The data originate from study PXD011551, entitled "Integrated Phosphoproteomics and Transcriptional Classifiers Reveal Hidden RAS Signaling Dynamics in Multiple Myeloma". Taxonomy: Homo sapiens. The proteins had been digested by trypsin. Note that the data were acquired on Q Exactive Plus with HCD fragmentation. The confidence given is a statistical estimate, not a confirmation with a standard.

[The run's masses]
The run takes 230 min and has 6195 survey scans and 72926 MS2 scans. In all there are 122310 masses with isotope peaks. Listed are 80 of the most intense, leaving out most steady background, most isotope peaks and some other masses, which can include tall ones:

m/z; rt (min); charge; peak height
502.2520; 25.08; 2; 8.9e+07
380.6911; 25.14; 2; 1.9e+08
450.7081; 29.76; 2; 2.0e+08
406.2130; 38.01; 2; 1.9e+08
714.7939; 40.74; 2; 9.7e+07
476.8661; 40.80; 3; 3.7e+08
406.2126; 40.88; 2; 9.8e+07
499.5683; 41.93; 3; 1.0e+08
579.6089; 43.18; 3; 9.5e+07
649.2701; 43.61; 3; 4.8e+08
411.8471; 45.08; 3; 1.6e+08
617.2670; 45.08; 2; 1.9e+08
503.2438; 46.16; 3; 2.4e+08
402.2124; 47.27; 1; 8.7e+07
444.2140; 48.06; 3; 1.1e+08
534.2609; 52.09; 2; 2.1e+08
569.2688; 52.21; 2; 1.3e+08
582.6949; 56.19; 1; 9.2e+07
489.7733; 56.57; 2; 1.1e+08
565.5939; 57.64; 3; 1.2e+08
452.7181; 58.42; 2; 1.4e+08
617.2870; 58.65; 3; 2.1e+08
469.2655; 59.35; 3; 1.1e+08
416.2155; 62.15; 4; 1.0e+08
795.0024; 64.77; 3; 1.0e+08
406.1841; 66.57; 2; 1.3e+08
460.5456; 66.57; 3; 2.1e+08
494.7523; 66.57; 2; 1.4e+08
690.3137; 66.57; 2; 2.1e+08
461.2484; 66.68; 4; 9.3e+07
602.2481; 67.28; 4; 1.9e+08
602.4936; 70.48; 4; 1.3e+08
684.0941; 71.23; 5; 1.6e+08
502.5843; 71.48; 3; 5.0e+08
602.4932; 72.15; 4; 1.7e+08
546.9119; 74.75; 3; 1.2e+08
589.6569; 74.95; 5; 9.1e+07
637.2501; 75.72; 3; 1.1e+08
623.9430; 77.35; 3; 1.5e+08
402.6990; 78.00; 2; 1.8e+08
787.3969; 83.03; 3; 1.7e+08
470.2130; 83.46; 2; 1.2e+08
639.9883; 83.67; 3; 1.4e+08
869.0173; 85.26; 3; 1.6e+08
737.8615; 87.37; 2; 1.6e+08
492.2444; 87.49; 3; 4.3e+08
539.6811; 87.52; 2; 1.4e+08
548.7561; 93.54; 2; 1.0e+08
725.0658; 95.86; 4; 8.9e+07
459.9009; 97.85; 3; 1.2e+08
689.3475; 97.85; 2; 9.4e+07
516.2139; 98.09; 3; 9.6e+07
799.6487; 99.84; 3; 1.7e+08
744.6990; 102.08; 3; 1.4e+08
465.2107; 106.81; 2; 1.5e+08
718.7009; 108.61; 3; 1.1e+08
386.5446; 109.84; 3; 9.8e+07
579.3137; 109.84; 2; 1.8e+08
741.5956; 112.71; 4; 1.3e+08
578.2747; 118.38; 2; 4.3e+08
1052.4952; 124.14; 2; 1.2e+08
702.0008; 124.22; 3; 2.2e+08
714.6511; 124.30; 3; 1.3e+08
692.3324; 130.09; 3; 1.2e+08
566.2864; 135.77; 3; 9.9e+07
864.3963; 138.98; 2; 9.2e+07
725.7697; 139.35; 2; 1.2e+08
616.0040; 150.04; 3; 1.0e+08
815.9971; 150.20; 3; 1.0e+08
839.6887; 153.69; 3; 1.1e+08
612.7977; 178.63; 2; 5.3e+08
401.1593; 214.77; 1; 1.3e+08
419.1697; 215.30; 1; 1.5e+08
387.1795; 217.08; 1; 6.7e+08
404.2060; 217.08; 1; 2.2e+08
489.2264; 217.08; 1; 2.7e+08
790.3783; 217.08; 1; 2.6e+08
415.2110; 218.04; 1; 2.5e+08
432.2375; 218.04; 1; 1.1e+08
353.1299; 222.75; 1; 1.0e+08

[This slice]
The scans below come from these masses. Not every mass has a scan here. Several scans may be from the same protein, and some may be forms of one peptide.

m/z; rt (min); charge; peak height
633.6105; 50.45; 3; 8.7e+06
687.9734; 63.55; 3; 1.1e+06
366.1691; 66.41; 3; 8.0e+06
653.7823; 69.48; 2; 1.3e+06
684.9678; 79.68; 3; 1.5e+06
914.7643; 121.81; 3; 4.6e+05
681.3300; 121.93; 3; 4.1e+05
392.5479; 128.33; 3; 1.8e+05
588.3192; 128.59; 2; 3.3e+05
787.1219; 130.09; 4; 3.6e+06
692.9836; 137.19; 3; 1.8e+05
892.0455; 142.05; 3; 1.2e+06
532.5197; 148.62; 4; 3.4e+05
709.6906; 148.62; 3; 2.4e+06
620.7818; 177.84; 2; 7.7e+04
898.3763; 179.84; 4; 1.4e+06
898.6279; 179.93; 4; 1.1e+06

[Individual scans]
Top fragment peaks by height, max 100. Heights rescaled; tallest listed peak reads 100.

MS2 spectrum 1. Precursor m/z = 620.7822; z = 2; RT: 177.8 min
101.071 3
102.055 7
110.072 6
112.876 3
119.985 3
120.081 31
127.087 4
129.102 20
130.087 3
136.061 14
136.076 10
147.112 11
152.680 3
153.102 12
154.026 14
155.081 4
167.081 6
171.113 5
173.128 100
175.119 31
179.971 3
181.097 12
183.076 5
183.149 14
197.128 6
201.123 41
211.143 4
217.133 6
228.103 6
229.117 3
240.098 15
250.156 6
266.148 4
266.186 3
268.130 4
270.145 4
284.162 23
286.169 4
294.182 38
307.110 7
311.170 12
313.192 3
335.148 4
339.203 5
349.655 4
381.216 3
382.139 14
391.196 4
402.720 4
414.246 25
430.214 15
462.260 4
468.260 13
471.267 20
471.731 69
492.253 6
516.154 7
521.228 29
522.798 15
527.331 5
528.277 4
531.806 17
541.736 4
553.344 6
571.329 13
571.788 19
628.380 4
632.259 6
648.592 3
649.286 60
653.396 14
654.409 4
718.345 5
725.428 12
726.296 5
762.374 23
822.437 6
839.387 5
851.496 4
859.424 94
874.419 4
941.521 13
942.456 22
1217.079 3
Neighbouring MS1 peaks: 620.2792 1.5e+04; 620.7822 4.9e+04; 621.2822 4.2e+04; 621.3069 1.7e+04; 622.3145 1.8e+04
Candidate: SLT[Phospho]PLQWC[Carbamidomethyl]R
How sure: high
Could also be: none in contention
Protein: SLAIN motif-containing protein 1 (SLAIN1, Q8ND83)
Fragment matches: y1 +R (175.119) | y2 +C[Carbamidomethyl] (335.148) | y3 +W (521.228) | y4 +Q (649.286) | y5 +L (762.374) | y6 +P (859.424) | y6(2+) (430.214) | b2 +SL (201.123) | b3 +T[Phospho] (382.139) | y4-NH3 (632.259) | y7-H3PO4 (942.456) | y7-H3PO4(2+) (471.731) | y8-H3PO4(2+) (528.277) | b3-H3PO4 (284.162) | b4-H3PO4 (381.216) | a2 (173.128) | parent-H3PO4(2+) (571.788) | int(PL-CO) (183.149) | int(PL) (211.143) | int(PLQ) (339.203) | Q immonium (101.071)

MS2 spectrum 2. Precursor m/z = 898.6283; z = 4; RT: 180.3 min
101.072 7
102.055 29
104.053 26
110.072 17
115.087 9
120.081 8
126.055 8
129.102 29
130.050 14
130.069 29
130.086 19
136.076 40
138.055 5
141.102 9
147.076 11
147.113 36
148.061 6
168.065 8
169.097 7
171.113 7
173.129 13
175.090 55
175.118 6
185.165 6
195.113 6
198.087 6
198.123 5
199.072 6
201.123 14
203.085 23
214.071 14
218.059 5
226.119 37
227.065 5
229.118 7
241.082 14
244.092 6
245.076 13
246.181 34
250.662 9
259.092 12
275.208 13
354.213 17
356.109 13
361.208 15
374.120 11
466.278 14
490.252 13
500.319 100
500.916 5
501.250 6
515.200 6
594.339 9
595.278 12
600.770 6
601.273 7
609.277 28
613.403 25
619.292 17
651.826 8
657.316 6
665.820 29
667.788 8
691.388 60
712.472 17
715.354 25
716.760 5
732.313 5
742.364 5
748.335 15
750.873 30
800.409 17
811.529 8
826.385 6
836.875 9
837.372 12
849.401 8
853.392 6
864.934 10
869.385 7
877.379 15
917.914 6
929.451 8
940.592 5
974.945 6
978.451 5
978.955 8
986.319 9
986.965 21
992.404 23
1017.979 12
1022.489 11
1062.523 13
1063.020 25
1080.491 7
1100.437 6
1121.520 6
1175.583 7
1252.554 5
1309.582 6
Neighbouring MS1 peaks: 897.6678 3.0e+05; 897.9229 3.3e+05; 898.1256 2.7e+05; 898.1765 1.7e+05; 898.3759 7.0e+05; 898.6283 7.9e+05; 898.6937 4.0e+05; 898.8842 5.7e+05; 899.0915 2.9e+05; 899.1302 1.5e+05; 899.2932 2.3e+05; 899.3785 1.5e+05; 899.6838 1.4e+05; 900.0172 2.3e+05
Candidate: KGTC[Carbamidomethyl]SDQEY[Phospho]DQYSLEDEEEFDHLPPPQPR at M+2
How sure: very low
Could also be: KGTC[Carbamidomethyl]S[Phospho]DQEYDQYSLEDEEEFDHLPPPQPR at M+2, very low; KGT[Phospho]C[Carbamidomethyl]SDQEYDQYSLEDEEEFDHLPPPQPR at M+2, very low; KGTC[Carbamidomethyl]SDQEYDQY[Phospho]SLEDEEEFDHLPPPQPR at M+2, very low
Protein: SLAIN motif-containing protein 1 (SLAIN1, Q8ND83), if the peptide is right
Fragment matches under the best match: y1 +R (175.118) | y5 (594.339) | y6 +P (691.388) | y14(2+) (853.392) | y15(2+) +E (917.914) | y17(2+) +SL (1017.979) | b2-NH3 (169.097) | Q immonium (101.072) | E immonium (102.055) | H immonium (110.072) | F immonium (120.081) | Y immonium (136.076)

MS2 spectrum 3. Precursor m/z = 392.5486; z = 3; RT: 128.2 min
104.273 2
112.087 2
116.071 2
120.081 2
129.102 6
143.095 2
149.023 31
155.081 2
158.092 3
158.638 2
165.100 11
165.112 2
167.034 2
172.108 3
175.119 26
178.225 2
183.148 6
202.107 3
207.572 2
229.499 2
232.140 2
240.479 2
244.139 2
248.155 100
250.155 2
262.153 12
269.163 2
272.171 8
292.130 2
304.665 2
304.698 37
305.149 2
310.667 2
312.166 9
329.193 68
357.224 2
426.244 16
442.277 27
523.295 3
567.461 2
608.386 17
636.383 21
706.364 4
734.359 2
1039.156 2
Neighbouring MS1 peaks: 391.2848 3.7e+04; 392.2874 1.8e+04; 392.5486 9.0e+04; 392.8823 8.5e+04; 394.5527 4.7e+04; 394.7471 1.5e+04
Candidate: RSLS[Phospho]PILPGR
How sure: high
Could also be: none in contention
Protein: Rho guanine nucleotide exchange factor 18 (ARHGEF18, Q6ZSZ5)
Fragment matches: y1 +R (175.119) | y2 +G (232.140) | y3 +P (329.193) | y3(2+) (165.100) | y4 +L (442.277) | b2 +RS (244.139) | b3 +L (357.224) | b6 +S[Phospho]PI (734.359) | y1-NH3 (158.092) | y3-NH3 (312.166) | b4-H3PO4 (426.244) | b5-H3PO4 (523.295) | b5-H3PO4(2+) (262.153) | b6-H3PO4 (636.383) | a6 (706.364) | int(PG) (155.081) | R-NH3 immonium (112.087)

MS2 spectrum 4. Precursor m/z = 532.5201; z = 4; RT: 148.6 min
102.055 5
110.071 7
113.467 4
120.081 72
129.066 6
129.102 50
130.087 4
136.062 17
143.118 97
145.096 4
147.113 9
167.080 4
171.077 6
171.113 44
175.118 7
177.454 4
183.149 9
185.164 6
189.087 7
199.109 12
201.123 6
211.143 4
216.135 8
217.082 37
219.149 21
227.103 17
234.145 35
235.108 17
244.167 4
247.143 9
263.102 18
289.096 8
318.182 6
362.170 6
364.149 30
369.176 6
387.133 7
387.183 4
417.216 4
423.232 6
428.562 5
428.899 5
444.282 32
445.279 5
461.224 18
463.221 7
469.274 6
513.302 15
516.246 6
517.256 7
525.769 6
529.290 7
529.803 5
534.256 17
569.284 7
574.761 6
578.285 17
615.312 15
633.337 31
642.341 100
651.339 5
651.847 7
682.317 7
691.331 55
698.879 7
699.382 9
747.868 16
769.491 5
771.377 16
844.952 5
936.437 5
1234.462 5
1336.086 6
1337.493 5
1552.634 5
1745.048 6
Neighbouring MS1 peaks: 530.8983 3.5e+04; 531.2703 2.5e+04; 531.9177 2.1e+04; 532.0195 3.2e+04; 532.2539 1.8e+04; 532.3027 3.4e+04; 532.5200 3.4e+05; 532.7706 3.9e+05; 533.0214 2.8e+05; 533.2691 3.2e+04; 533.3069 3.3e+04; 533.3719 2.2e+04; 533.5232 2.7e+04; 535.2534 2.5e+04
Candidate: AVTDFVIPEC[Carbamidomethyl]QKKS[Phospho]PISK
How sure: high
Could also be: none in contention
Protein: Mis18-binding protein 1 (MIS18BP1, Q6P0N0)
Fragment matches: y1 +K (147.113) | y2 +S (234.145) | y4 +PI (444.282) | y9(2+) (578.285) | y11(2+) +PE (691.331) | y11(3+) (461.224) | y12(2+) +I (747.868) | b2 +AV (171.113) | b5 +TDF (534.256) | y1-H2O (129.102) | y1-NH3 (130.087) | y2-H2O (216.135) | y5-H3PO4 (513.302) | y7-H3PO4 (769.491) | y9-H3PO4(2+) (529.290) | y9-H2O(2+) (569.284) | y11-H3PO4(2+) (642.341) | y12-H3PO4(2+) (698.879) | b4-H2O (369.176) | b5-H2O (516.246) | b6-H2O (615.312) | a2 (143.118) | a3 (244.167) | int(IP-CO) (183.149) | int(TD-CO) (189.087) | int(PE-CO) (199.109) | int(VT) (201.123) | int(IP) (211.143) | int(TD) (217.082) | int(FV-CO) (219.149) | int(PE) (227.103) | int(DF-CO) (235.108) | int(FV) (247.143) | int(DF) (263.102) | int(C[Carbamidomethyl]Q) (289.096) | int(DFV) (362.170) | int(TDF) (364.149) | int(PEC[Carbamidomethyl]) (387.133) | int(VTDF) (463.221) | int(PEC[Carbamidomethyl]QKK) (771.377) | E immonium (102.055) | F immonium (120.081) | y12-H3PO4(2+) iso1 (699.382)

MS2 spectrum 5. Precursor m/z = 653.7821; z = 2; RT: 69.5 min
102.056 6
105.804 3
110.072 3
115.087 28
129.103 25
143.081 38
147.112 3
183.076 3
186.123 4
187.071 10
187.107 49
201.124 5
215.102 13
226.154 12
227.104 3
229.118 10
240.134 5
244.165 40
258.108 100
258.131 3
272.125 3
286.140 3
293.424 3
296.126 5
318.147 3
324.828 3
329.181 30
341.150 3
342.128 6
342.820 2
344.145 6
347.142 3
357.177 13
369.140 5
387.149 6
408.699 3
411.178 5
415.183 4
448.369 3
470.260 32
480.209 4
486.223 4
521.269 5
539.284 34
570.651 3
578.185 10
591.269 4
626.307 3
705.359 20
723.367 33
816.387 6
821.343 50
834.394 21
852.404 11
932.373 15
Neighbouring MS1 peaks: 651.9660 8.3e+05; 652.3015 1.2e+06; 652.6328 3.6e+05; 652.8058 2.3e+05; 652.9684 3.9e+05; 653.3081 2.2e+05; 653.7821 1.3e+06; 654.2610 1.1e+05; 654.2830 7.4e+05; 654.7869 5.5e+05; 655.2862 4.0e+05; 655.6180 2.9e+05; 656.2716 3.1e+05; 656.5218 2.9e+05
Candidate: AADVEPSS[Phospho]PEPK
How sure: fairly high
Could also be: none in contention
Protein: Nuclear pore complex-interacting protein family member B11 (NPIPB11, E5RHQ5) (or a close relative)
Fragment matches: y1 +K (147.112) | y2 +P (244.165) | y4 +PE (470.260) | y7 +PSS[Phospho] (821.343) | y7(2+) (411.178) | b2 +AA (143.081) | b3 +D (258.108) | b4 +V (357.177) | b5 +E (486.223) | y1-H2O (129.103) | y2-H2O (226.154) | y5-H3PO4 (539.284) | y7-H3PO4 (723.367) | y8-H3PO4 (852.404) | y8-H2O (932.373) | a2 (115.087) | a4 (329.181) | int(AD) (187.071) | int(DV-CO) (187.107) | int(VE-CO) (201.124) | int(DV) (215.102) | int(EP) (227.104) | int(VE) (229.118) | int(ADV) (286.140) | int(DVE) (344.145) | int(ADVE) (415.183) | int(PSS[Phospho]PE) (578.185) | E immonium (102.056)

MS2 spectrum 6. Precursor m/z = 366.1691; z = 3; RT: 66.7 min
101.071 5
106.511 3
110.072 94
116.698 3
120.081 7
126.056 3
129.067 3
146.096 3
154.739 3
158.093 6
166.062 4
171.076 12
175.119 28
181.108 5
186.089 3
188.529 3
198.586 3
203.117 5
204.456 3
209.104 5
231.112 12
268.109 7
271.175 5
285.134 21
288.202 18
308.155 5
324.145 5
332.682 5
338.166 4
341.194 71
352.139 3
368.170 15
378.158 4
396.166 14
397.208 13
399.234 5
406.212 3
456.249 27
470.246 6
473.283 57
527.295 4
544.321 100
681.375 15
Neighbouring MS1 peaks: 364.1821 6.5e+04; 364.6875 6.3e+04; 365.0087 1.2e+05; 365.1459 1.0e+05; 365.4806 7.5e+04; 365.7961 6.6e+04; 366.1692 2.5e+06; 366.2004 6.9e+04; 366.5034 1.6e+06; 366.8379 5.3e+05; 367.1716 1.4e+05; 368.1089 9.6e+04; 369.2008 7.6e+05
Candidate: S[Phospho]TFHAGQLR
How sure: low
Could also be: ST[Phospho]FHAGQLR, low
Protein: Serine/threonine-protein kinase MARK2 (MARK2, Q7KZI7)
Fragment matches under the best match: y1 +R (175.119) | y2 +L (288.202) | y4 +GQ (473.283) | y5 +A (544.321) | y6 +H (681.375) | y6(2+) (341.194) | y1-NH3 (158.093) | y2-NH3 (271.175) | y3-NH3 (399.234) | y5-NH3 (527.295) | y6-NH3(2+) (332.682) | y7-NH3(2+) (406.212) | b2-H3PO4 (171.076) | int(AG) (129.067) | int(HA-CO) (181.108) | int(HA) (209.104) | int(FH) (285.134) | Q immonium (101.071) | H immonium (110.072) | F immonium (120.081)

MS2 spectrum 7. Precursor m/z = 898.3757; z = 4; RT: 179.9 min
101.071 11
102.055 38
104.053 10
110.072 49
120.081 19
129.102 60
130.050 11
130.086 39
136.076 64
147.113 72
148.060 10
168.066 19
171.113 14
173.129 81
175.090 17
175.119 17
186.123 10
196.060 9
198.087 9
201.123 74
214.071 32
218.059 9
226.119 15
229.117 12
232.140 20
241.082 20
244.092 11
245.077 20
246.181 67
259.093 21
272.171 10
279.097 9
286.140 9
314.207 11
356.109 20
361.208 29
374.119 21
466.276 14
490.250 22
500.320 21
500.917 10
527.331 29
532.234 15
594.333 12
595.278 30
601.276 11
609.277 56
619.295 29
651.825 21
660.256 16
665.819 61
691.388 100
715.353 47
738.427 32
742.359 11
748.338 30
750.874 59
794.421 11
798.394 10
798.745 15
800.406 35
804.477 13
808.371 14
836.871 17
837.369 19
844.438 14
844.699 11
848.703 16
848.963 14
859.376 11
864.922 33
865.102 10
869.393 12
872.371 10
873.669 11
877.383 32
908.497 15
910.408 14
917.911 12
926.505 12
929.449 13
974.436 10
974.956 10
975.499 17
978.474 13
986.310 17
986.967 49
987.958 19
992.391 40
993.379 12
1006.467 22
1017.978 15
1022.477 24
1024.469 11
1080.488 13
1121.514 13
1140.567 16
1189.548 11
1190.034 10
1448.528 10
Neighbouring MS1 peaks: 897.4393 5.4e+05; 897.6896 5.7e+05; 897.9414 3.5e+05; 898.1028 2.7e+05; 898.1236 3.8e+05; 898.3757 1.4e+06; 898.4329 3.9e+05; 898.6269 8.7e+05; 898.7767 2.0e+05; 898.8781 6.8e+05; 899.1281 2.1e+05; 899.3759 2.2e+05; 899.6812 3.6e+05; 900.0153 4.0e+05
Candidate: KGTC[Carbamidomethyl]S[Phospho]DQEYDQYSLEDEEEFDHLPPPQPR at M+1
How sure: very low
Could also be: KGTC[Carbamidomethyl]SDQEY[Phospho]DQYSLEDEEEFDHLPPPQPR at M+1, very low; KGT[Phospho]C[Carbamidomethyl]SDQEYDQYSLEDEEEFDHLPPPQPR at M+1, very low; KGTC[Carbamidomethyl]SDQEYDQY[Phospho]SLEDEEEFDHLPPPQPR at M+1, very low
Protein: SLAIN motif-containing protein 1 (SLAIN1, Q8ND83)
Fragment matches under the best match: y1 +R (175.119) | y2 +P (272.171) | y5 +PPQ (594.333) | y6 +P (691.388) | y7 +L (804.477) | y15(2+) (917.911) | y17(2+) +SL (1017.978) | b2 +KG (186.123) | b8 (986.310) | b6-H2O(2+) (356.109) | Q immonium (101.071) | E immonium (102.055) | H immonium (110.072) | F immonium (120.081) | Y immonium (136.076)

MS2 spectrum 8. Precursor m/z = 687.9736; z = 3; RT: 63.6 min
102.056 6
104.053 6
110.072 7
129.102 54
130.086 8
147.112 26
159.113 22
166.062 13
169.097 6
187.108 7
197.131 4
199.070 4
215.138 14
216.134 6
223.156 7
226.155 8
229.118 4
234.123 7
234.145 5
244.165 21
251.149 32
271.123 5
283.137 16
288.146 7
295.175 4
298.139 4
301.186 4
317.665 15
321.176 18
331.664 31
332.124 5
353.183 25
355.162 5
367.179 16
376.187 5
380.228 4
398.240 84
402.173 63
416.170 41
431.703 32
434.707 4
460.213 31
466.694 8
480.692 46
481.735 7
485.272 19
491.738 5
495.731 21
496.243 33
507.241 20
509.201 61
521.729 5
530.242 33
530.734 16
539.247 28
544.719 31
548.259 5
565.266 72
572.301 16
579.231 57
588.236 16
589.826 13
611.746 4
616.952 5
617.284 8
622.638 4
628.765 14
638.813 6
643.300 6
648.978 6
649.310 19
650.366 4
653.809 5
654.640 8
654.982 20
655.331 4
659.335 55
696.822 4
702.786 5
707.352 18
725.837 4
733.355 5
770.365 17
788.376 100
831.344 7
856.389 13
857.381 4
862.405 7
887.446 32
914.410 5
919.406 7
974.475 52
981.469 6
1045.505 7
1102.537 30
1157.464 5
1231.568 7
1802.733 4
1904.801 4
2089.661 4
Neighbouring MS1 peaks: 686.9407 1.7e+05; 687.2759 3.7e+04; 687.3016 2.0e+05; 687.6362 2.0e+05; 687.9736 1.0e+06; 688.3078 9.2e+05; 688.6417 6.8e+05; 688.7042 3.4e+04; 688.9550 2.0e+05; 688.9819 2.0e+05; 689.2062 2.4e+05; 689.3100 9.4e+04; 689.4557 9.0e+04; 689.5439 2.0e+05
Candidate: MRAHS[Phospho]PAEGASVESSSPGPK
How sure: high
Could also be: none in contention
Protein: Folliculin (FLCN, Q8NFG4)
Fragment matches: y1 +K (147.112) | y2 +P (244.165) | y3 +G (301.186) | y4 +P (398.240) | y5 +S (485.272) | y6 +S (572.301) | y7 +S (659.335) | y8 +E (788.376) | y9 +V (887.446) | y10 +S (974.475) | y11 +A (1045.505) | y12 +G (1102.537) | y13 +E (1231.568) | b2 +MR (288.146) | b4 +AH (496.243) | b5(2+) +S[Phospho] (332.124) | b7(2+) +PA (416.170) | b8(2+) +E (480.692) | b9(2+) +G (509.201) | b10(2+) +A (544.719) | b11(2+) +S (588.236) | y1-H2O (129.102) | y1-NH3 (130.086) | y2-H2O (226.155) | y4-H2O (380.228) | y8-H2O (770.365) | y14-NH3(2+) (643.300) | b2-NH3 (271.123) | b5-H3PO4 (565.266) | b5-H3PO4(2+) (283.137) | b6-H3PO4(2+) (331.664) | b7-H3PO4 (733.355) | b7-H3PO4(2+) (367.179) | b8-H3PO4 (862.405) | b8-H3PO4(2+) (431.703) | b9-H3PO4(2+) (460.213) | b10-H3PO4(2+) (495.731) | b11-H2O (1157.464) | b11-H3PO4(2+) (539.247) | b11-H2O(2+) (579.231) | b12-H2O(2+) (628.765) | b14-H3PO4(2+) (696.822) | int(SV-CO) (159.113) | int(PA) (169.097) | int(SV) (187.108) | int(VE) (229.118) | int(PAE) (298.139) | int(PAEG) (355.162) | E immonium (102.056) | M immonium (104.053) | H immonium (110.072)

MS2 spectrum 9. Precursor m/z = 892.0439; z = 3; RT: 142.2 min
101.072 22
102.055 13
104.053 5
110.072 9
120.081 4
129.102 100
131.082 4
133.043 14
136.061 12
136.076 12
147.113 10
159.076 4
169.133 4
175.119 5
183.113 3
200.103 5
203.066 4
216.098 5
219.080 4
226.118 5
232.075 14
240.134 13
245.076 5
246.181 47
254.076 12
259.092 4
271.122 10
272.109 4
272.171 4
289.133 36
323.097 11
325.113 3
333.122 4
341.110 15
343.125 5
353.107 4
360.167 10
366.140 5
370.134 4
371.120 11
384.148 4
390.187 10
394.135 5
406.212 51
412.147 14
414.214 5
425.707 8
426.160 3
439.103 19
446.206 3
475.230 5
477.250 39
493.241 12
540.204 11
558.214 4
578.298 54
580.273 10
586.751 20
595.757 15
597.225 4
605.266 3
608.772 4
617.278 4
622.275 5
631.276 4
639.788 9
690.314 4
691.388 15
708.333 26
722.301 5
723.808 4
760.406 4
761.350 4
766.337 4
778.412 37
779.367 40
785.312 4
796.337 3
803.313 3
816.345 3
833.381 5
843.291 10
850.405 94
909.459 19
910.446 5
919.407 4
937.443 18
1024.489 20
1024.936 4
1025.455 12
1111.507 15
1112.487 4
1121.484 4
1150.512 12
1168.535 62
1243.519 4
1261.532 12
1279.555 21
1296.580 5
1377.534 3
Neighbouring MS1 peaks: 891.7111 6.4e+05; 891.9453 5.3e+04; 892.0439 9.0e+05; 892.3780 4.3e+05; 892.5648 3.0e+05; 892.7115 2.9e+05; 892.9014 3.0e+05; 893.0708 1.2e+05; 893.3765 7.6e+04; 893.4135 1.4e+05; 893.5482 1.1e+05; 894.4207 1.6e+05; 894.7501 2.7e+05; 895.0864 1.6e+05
Candidate: none found

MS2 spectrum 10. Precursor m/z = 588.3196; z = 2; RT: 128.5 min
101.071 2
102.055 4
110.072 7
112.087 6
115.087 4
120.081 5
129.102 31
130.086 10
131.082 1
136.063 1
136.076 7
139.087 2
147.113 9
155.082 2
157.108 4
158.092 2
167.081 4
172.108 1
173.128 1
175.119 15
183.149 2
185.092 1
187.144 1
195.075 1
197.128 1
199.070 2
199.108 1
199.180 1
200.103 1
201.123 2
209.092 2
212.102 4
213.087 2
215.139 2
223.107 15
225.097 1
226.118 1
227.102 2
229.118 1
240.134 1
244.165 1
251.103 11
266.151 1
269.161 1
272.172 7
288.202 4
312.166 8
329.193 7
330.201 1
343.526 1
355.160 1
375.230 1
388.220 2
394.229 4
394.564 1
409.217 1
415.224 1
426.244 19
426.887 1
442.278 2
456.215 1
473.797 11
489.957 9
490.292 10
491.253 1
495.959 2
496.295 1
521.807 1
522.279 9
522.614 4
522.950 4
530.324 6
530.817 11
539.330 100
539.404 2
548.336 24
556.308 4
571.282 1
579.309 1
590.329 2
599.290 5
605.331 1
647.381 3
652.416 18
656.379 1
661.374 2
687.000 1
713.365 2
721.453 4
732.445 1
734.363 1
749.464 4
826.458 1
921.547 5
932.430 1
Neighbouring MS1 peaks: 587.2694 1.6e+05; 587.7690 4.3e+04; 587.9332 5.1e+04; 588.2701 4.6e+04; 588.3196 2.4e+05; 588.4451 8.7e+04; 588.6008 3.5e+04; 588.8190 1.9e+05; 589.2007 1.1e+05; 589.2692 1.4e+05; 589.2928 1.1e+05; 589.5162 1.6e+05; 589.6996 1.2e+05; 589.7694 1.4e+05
The same neutral mass as scan 3, in a different charge state and at about the same time. Shared peaks include scan 3's b6, y1, y3 and y4.
Candidate: RSLS[Phospho]PILPGR
How sure: fairly high
Could also be: RS[Phospho]LSPILPGR, very low
Protein: Rho guanine nucleotide exchange factor 18 (ARHGEF18, Q6ZSZ5)
Fragment matches under the best match: y1 +R (175.119) | y3 +PG (329.193) | y4 +L (442.278) | y6 +PI (652.416) | b6 (734.363) | y1-H2O (157.108) | y1-NH3 (158.092) | y3-NH3 (312.166) | y9-H3PO4 (921.547) | b4-H3PO4 (426.244) | b7-H3PO4 (749.464) | b7-H2O(2+) (415.224) | parent-H3PO4(2+) (539.330) | parent-H2O(2+) (579.309) | R-NH3 immonium (112.087)

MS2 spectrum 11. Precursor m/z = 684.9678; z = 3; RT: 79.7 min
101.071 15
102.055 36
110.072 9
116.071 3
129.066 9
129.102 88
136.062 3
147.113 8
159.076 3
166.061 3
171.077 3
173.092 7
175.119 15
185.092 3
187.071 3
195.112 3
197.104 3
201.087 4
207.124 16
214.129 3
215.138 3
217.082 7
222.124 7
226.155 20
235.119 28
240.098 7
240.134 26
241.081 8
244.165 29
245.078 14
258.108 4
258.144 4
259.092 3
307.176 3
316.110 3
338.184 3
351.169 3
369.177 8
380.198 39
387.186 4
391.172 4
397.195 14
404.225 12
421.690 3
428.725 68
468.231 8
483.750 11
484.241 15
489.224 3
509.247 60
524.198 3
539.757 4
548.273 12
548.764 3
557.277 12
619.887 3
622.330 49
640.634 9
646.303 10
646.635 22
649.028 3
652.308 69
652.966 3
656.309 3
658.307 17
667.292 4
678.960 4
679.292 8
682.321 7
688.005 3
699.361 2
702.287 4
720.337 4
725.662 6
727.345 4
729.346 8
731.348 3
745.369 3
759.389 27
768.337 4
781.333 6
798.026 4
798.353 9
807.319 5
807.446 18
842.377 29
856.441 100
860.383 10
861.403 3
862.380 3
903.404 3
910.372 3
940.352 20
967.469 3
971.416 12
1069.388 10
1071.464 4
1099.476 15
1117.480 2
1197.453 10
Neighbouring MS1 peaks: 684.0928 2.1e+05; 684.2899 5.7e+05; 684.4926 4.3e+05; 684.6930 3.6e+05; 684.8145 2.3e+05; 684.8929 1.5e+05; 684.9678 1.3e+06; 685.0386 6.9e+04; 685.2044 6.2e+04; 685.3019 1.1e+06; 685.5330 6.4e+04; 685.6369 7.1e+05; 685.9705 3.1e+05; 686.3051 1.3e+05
Candidate: GRNS[Phospho]ATSADEQPHIGNYR
How sure: fairly high
Could also be: GRNSAT[Phospho]SADEQPHIGNYR, very low; GRNSATS[Phospho]ADEQPHIGNYR, very low
Protein: Serine/threonine-protein kinase MARK2 (MARK2, Q7KZI7)
Fragment matches under the best match: y1 +R (175.119) | y2 +Y (338.184) | y4 +GN (509.247) | y5 +I (622.330) | y6 +H (759.389) | y6(2+) (380.198) | y7 +P (856.441) | y7(2+) (428.725) | y9(2+) +EQ (557.277) | b2 +GR (214.129) | b9 (940.352) | b10 +E (1069.388) | b11 +Q (1197.453) | y8-NH3 (967.469) | y8-NH3(2+) (484.241) | y9-H2O(2+) (548.273) | y9-NH3(2+) (548.764) | b2-NH3 (197.104) | b4-H3PO4 (397.195) | b5-H3PO4 (468.231) | b7-H3PO4 (656.309) | b8-H3PO4 (727.345) | b8-H2O (807.319) | b9-H3PO4 (842.377) | b9-H3PO4(2+) (421.690) | b10-H3PO4 (971.416) | b11-H3PO4 (1099.476) | b13-H3PO4(2+) (667.292) | parent-H3PO4(3+) (652.308) | parent-H2O(3+) (678.960) | parent-NH3(3+) (679.292) | int(SA) (159.076) | int(AT) (173.092) | int(AD) (187.071) | int(PH-CO) (207.124) | int(DE-CO) (217.082) | int(PH) (235.119) | int(EQ-H2O) (240.098) | int(DE) (245.078) | int(EQ) (258.108) | Q immonium (101.071) | E immonium (102.055) | H immonium (110.072)

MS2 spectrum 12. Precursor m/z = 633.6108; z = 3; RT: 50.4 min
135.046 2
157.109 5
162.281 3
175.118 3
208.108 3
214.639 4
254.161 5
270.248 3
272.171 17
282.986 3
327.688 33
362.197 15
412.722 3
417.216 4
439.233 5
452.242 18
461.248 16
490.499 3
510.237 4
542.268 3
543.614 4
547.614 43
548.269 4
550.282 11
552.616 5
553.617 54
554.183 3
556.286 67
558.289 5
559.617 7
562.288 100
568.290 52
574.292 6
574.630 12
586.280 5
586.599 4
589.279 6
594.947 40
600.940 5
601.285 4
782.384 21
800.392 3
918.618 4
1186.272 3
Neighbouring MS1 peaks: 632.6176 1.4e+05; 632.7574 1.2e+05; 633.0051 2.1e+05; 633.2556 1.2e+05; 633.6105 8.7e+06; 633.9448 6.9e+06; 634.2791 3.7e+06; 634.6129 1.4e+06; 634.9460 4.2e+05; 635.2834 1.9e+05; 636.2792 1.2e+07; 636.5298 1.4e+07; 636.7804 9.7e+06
Candidate: RPAEATSS[Phospho]PTS[Phospho]PERPR
How sure: medium
Could also be: RPAEAT[Phospho]SSPTS[Phospho]PERPR, very low; RPAEATS[Phospho]SPTS[Phospho]PERPR, very low
Protein: Multiple myeloma tumor-associated protein 2 (MMTAG2, Q9BU76)
Fragment matches under the best match: y1 +R (175.118) | y2 +P (272.171) | y3(2+) +R (214.639) | y5(2+) +PE (327.688) | y8(2+) +PTS[Phospho] (510.237) | b2 +RP (254.161) | y1-H2O (157.109) | y6-H3PO4(2+) (362.197) | y7-H3PO4(2+) (412.722) | y8-H3PO4(2+) (461.248) | b8-H3PO4 (782.384)

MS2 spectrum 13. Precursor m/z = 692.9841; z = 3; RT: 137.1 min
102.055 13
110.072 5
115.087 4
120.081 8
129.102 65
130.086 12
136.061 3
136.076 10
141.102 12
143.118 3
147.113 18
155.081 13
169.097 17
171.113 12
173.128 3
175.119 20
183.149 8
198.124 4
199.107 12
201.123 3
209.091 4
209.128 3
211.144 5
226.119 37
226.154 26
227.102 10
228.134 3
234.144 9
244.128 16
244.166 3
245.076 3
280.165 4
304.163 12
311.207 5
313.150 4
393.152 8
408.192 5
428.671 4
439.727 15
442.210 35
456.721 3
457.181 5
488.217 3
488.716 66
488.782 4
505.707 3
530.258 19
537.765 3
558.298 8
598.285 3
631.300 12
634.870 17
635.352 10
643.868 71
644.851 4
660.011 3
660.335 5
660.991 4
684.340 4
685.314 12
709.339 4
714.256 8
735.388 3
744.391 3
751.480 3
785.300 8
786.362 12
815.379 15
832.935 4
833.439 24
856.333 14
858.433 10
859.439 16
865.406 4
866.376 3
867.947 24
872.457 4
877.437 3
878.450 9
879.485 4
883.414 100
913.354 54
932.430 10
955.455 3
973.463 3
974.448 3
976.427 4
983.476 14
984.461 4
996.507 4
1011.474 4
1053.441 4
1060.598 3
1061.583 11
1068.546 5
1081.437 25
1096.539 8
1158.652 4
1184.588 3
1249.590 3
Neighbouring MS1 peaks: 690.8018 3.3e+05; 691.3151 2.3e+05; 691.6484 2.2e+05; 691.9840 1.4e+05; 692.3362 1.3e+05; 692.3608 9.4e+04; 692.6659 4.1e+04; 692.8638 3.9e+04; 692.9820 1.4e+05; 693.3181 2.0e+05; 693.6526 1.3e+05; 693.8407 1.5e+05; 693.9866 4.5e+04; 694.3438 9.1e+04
Candidate: RFS[Phospho]DQAAGPAIPTSNSYSK
How sure: high
Could also be: none in contention
Protein: Serine/threonine-protein kinase MARK2 (MARK2, Q7KZI7)
Fragment matches: y1 +K (147.113) | y2 +S (234.144) | y3(2+) +Y (199.107) | y5 +NS (598.285) | y6 +S (685.314) | y7 +T (786.362) | y8 +P (883.414) | y8(2+) (442.210) | b5 (714.256) | b6 +A (785.300) | b6(2+) (393.152) | b7 +A (856.333) | b7(2+) (428.671) | b8 +G (913.354) | b8(2+) (457.181) | b9(2+) +P (505.707) | b10 +A (1081.437) | y1-H2O (129.102) | y1-NH3 (130.086) | y8-H2O (865.406) | b8-H3PO4 (815.379) | b8-H3PO4(2+) (408.192) | b9-H3PO4(2+) (456.721) | b10-H3PO4 (983.476) | int(AGP) (226.119) | F immonium (120.081) | Y immonium (136.076)

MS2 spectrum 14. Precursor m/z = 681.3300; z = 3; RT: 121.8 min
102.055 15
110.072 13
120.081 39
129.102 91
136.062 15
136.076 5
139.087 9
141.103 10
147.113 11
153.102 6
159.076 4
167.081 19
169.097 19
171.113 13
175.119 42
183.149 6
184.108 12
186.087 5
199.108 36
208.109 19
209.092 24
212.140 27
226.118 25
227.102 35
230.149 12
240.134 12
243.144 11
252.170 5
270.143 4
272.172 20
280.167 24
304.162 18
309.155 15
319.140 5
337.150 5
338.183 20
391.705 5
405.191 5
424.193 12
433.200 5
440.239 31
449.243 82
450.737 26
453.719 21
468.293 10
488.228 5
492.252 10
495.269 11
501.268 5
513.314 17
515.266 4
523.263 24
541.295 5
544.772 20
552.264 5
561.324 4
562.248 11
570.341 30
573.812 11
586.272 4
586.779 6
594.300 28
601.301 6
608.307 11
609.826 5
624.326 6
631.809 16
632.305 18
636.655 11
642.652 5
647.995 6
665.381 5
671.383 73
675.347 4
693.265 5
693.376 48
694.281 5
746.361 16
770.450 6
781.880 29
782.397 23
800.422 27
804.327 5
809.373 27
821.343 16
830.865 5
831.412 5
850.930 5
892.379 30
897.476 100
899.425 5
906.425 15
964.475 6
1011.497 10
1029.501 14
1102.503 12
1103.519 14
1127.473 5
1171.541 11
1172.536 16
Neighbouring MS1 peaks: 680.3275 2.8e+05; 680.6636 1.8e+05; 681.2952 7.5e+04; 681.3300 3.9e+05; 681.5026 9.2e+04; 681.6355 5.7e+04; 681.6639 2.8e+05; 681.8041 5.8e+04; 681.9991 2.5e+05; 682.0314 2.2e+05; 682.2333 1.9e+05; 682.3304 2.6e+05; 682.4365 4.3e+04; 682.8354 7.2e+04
Candidate: ASAGHVAVSS[Phospho]PTPETGPLQR
How sure: medium
Could also be: ASAGHVAVS[Phospho]SPTPETGPLQR, very low; ASAGHVAVSSPT[Phospho]PETGPLQR, very low
Protein: Condensin-2 complex subunit D3 (NCAPD3, P42695)
Fragment matches under the best match: y1 +R (175.119) | y4 +PLQ (513.314) | y5 +G (570.341) | y6 +T (671.383) | y7 +E (800.422) | y8 +P (897.476) | y8(2+) (449.243) | b2 +AS (159.076) | b5 +AGH (424.193) | b6 +V (523.263) | b7 +A (594.300) | y8-H2O(2+) (440.239) | b8-H2O(2+) (338.183) | a6 (495.269) | E immonium (102.055) | H immonium (110.072)

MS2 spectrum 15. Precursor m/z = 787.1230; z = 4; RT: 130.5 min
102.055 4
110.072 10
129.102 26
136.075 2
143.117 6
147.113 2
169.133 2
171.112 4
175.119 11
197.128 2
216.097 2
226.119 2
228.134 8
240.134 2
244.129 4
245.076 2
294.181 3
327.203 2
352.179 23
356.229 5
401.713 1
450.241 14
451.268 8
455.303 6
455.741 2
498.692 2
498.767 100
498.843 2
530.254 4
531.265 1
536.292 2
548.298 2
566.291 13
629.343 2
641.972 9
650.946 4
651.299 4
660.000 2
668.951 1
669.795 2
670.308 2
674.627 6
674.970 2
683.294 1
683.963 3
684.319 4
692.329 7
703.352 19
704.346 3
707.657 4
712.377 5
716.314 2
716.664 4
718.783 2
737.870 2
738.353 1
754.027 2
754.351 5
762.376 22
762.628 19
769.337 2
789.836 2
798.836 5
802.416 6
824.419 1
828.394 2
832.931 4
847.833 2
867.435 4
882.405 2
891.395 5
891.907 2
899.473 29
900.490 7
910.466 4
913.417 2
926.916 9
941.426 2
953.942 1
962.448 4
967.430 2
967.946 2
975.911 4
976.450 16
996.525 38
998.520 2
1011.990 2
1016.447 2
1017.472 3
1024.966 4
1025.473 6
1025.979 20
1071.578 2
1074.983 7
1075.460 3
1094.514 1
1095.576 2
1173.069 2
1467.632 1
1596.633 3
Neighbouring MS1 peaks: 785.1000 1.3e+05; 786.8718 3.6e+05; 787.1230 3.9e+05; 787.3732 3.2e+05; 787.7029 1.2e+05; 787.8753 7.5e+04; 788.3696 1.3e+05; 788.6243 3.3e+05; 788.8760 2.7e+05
Candidate: unknown

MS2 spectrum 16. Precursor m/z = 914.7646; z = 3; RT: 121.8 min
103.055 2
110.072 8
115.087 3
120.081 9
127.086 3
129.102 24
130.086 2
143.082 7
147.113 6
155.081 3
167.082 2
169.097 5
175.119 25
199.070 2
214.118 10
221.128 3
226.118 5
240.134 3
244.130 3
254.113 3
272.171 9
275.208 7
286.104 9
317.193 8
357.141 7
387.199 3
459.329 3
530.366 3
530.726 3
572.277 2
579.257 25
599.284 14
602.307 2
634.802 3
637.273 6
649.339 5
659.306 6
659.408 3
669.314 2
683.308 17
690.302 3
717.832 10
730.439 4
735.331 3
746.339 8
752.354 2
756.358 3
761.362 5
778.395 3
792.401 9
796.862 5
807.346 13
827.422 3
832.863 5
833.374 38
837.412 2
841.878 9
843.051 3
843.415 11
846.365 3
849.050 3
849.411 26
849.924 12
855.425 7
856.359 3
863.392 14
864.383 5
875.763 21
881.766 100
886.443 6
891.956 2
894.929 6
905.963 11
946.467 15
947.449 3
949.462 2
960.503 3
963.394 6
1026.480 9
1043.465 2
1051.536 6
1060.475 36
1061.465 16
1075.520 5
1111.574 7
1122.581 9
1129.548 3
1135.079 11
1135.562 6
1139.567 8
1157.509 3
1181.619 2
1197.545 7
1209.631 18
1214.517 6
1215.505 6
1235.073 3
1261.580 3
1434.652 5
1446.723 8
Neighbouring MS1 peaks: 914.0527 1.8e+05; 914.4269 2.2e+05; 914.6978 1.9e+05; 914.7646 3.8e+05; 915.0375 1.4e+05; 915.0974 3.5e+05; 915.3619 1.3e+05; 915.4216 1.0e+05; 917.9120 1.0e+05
Candidate: DSTAPQRVPVASPS[Phospho]AHNISSSGGAPDR at M+1
How sure: fairly high
Could also be: none in contention
Protein: a variant or close relative of Serine/threonine-protein kinase MARK2 (MARK2, Q7KZI7)
Fragment matches: y1 +R (175.119) | y3 +PD (387.199) | y6 +GGA (572.277) | y7 +S (659.306) | y8 +S (746.339) | y9 +S (833.374) | y10 +I (946.467) | y12 +HN (1197.545) | y12(2+) (599.284) | y13(2+) +A (634.802) | b7 (756.358) | b8 +V (855.425) | b10 +PV (1051.536) | b11 +A (1122.581) | b12 +S (1209.631) | y11-NH3 (1043.465) | y14-H3PO4(2+) (669.314) | y15-H3PO4 (1434.652) | y15-H3PO4(2+) (717.832) | y16-H3PO4(2+) (761.362) | y17-H3PO4(2+) (796.862) | y19-H3PO4(2+) (894.929) | y23-H3PO4(2+) (1135.079) | y25-NH3(2+) (1261.580) | b3-H2O (286.104) | b4-H2O (357.141) | b8-H2O (837.412) | b15-H3PO4 (1446.723) | b16-H3PO4(2+) (792.401) | b16-NH3(2+) (832.863) | b17-H3PO4(2+) (849.411) | b18-H3PO4(2+) (905.963) | b19-H3PO4(2+) (949.462) | b26-H3PO4(2+) (1235.073) | a12 (1181.619) | parent-H3PO4(3+) (881.766) | int(AP) (169.097) | int(PQ) (226.118) | H immonium (110.072)

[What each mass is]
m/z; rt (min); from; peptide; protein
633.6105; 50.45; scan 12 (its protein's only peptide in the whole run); RPAEATSS[Phospho]PTS[Phospho]PERPR (site uncertain); MMTAG2 (rests on one peptide)
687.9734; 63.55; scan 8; MRAHS[Phospho]PAEGASVESSSPGPK; FLCN
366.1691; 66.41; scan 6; S[Phospho]TFHAGQLR (site uncertain); MARK2
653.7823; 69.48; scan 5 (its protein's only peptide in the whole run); AADVEPSS[Phospho]PEPK; NPIPB11 (or a close relative) (rests on one peptide)
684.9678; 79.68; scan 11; GRNS[Phospho]ATSADEQPHIGNYR (site uncertain); MARK2
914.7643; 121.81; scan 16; DSTAPQRVPVASPS[Phospho]AHNISSSGGAPDR at M+1; a variant or close relative of MARK2
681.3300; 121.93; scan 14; ASAGHVAVSS[Phospho]PTPETGPLQR (site uncertain); NCAPD3
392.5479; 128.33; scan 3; RSLS[Phospho]PILPGR; ARHGEF18
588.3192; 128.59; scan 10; RSLS[Phospho]PILPGR (site uncertain); ARHGEF18
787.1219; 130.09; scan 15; no label; -
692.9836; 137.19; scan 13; RFS[Phospho]DQAAGPAIPTSNSYSK; MARK2
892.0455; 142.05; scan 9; no label; -
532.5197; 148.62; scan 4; AVTDFVIPEC[Carbamidomethyl]QKKS[Phospho]PISK; MIS18BP1
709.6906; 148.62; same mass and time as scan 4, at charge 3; AVTDFVIPEC[Carbamidomethyl]QKKS[Phospho]PISK; MIS18BP1
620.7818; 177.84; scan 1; SLT[Phospho]PLQWC[Carbamidomethyl]R; SLAIN1
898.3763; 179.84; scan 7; KGTC[Carbamidomethyl]S[Phospho]DQEYDQYSLEDEEEFDHLPPPQPR at M+1 (site uncertain); SLAIN1
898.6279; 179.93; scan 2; KGTC[Carbamidomethyl]SDQEY[Phospho]DQYSLEDEEEFDHLPPPQPR at M+2 (only a guess); SLAIN1, if the peptide is right

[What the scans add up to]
- Scans 1 and 7: 2 peptides of SLAIN motif-containing protein 1 (SLAIN1, Q8ND83). These scans cover residues 202-210 and 310-338 of its 568 residues. Scan 2 may belong here too.
- Scans 6, 11, 13 and 16: 4 peptides of Serine/threonine-protein kinase MARK2 (MARK2, Q7KZI7) or of its close relatives.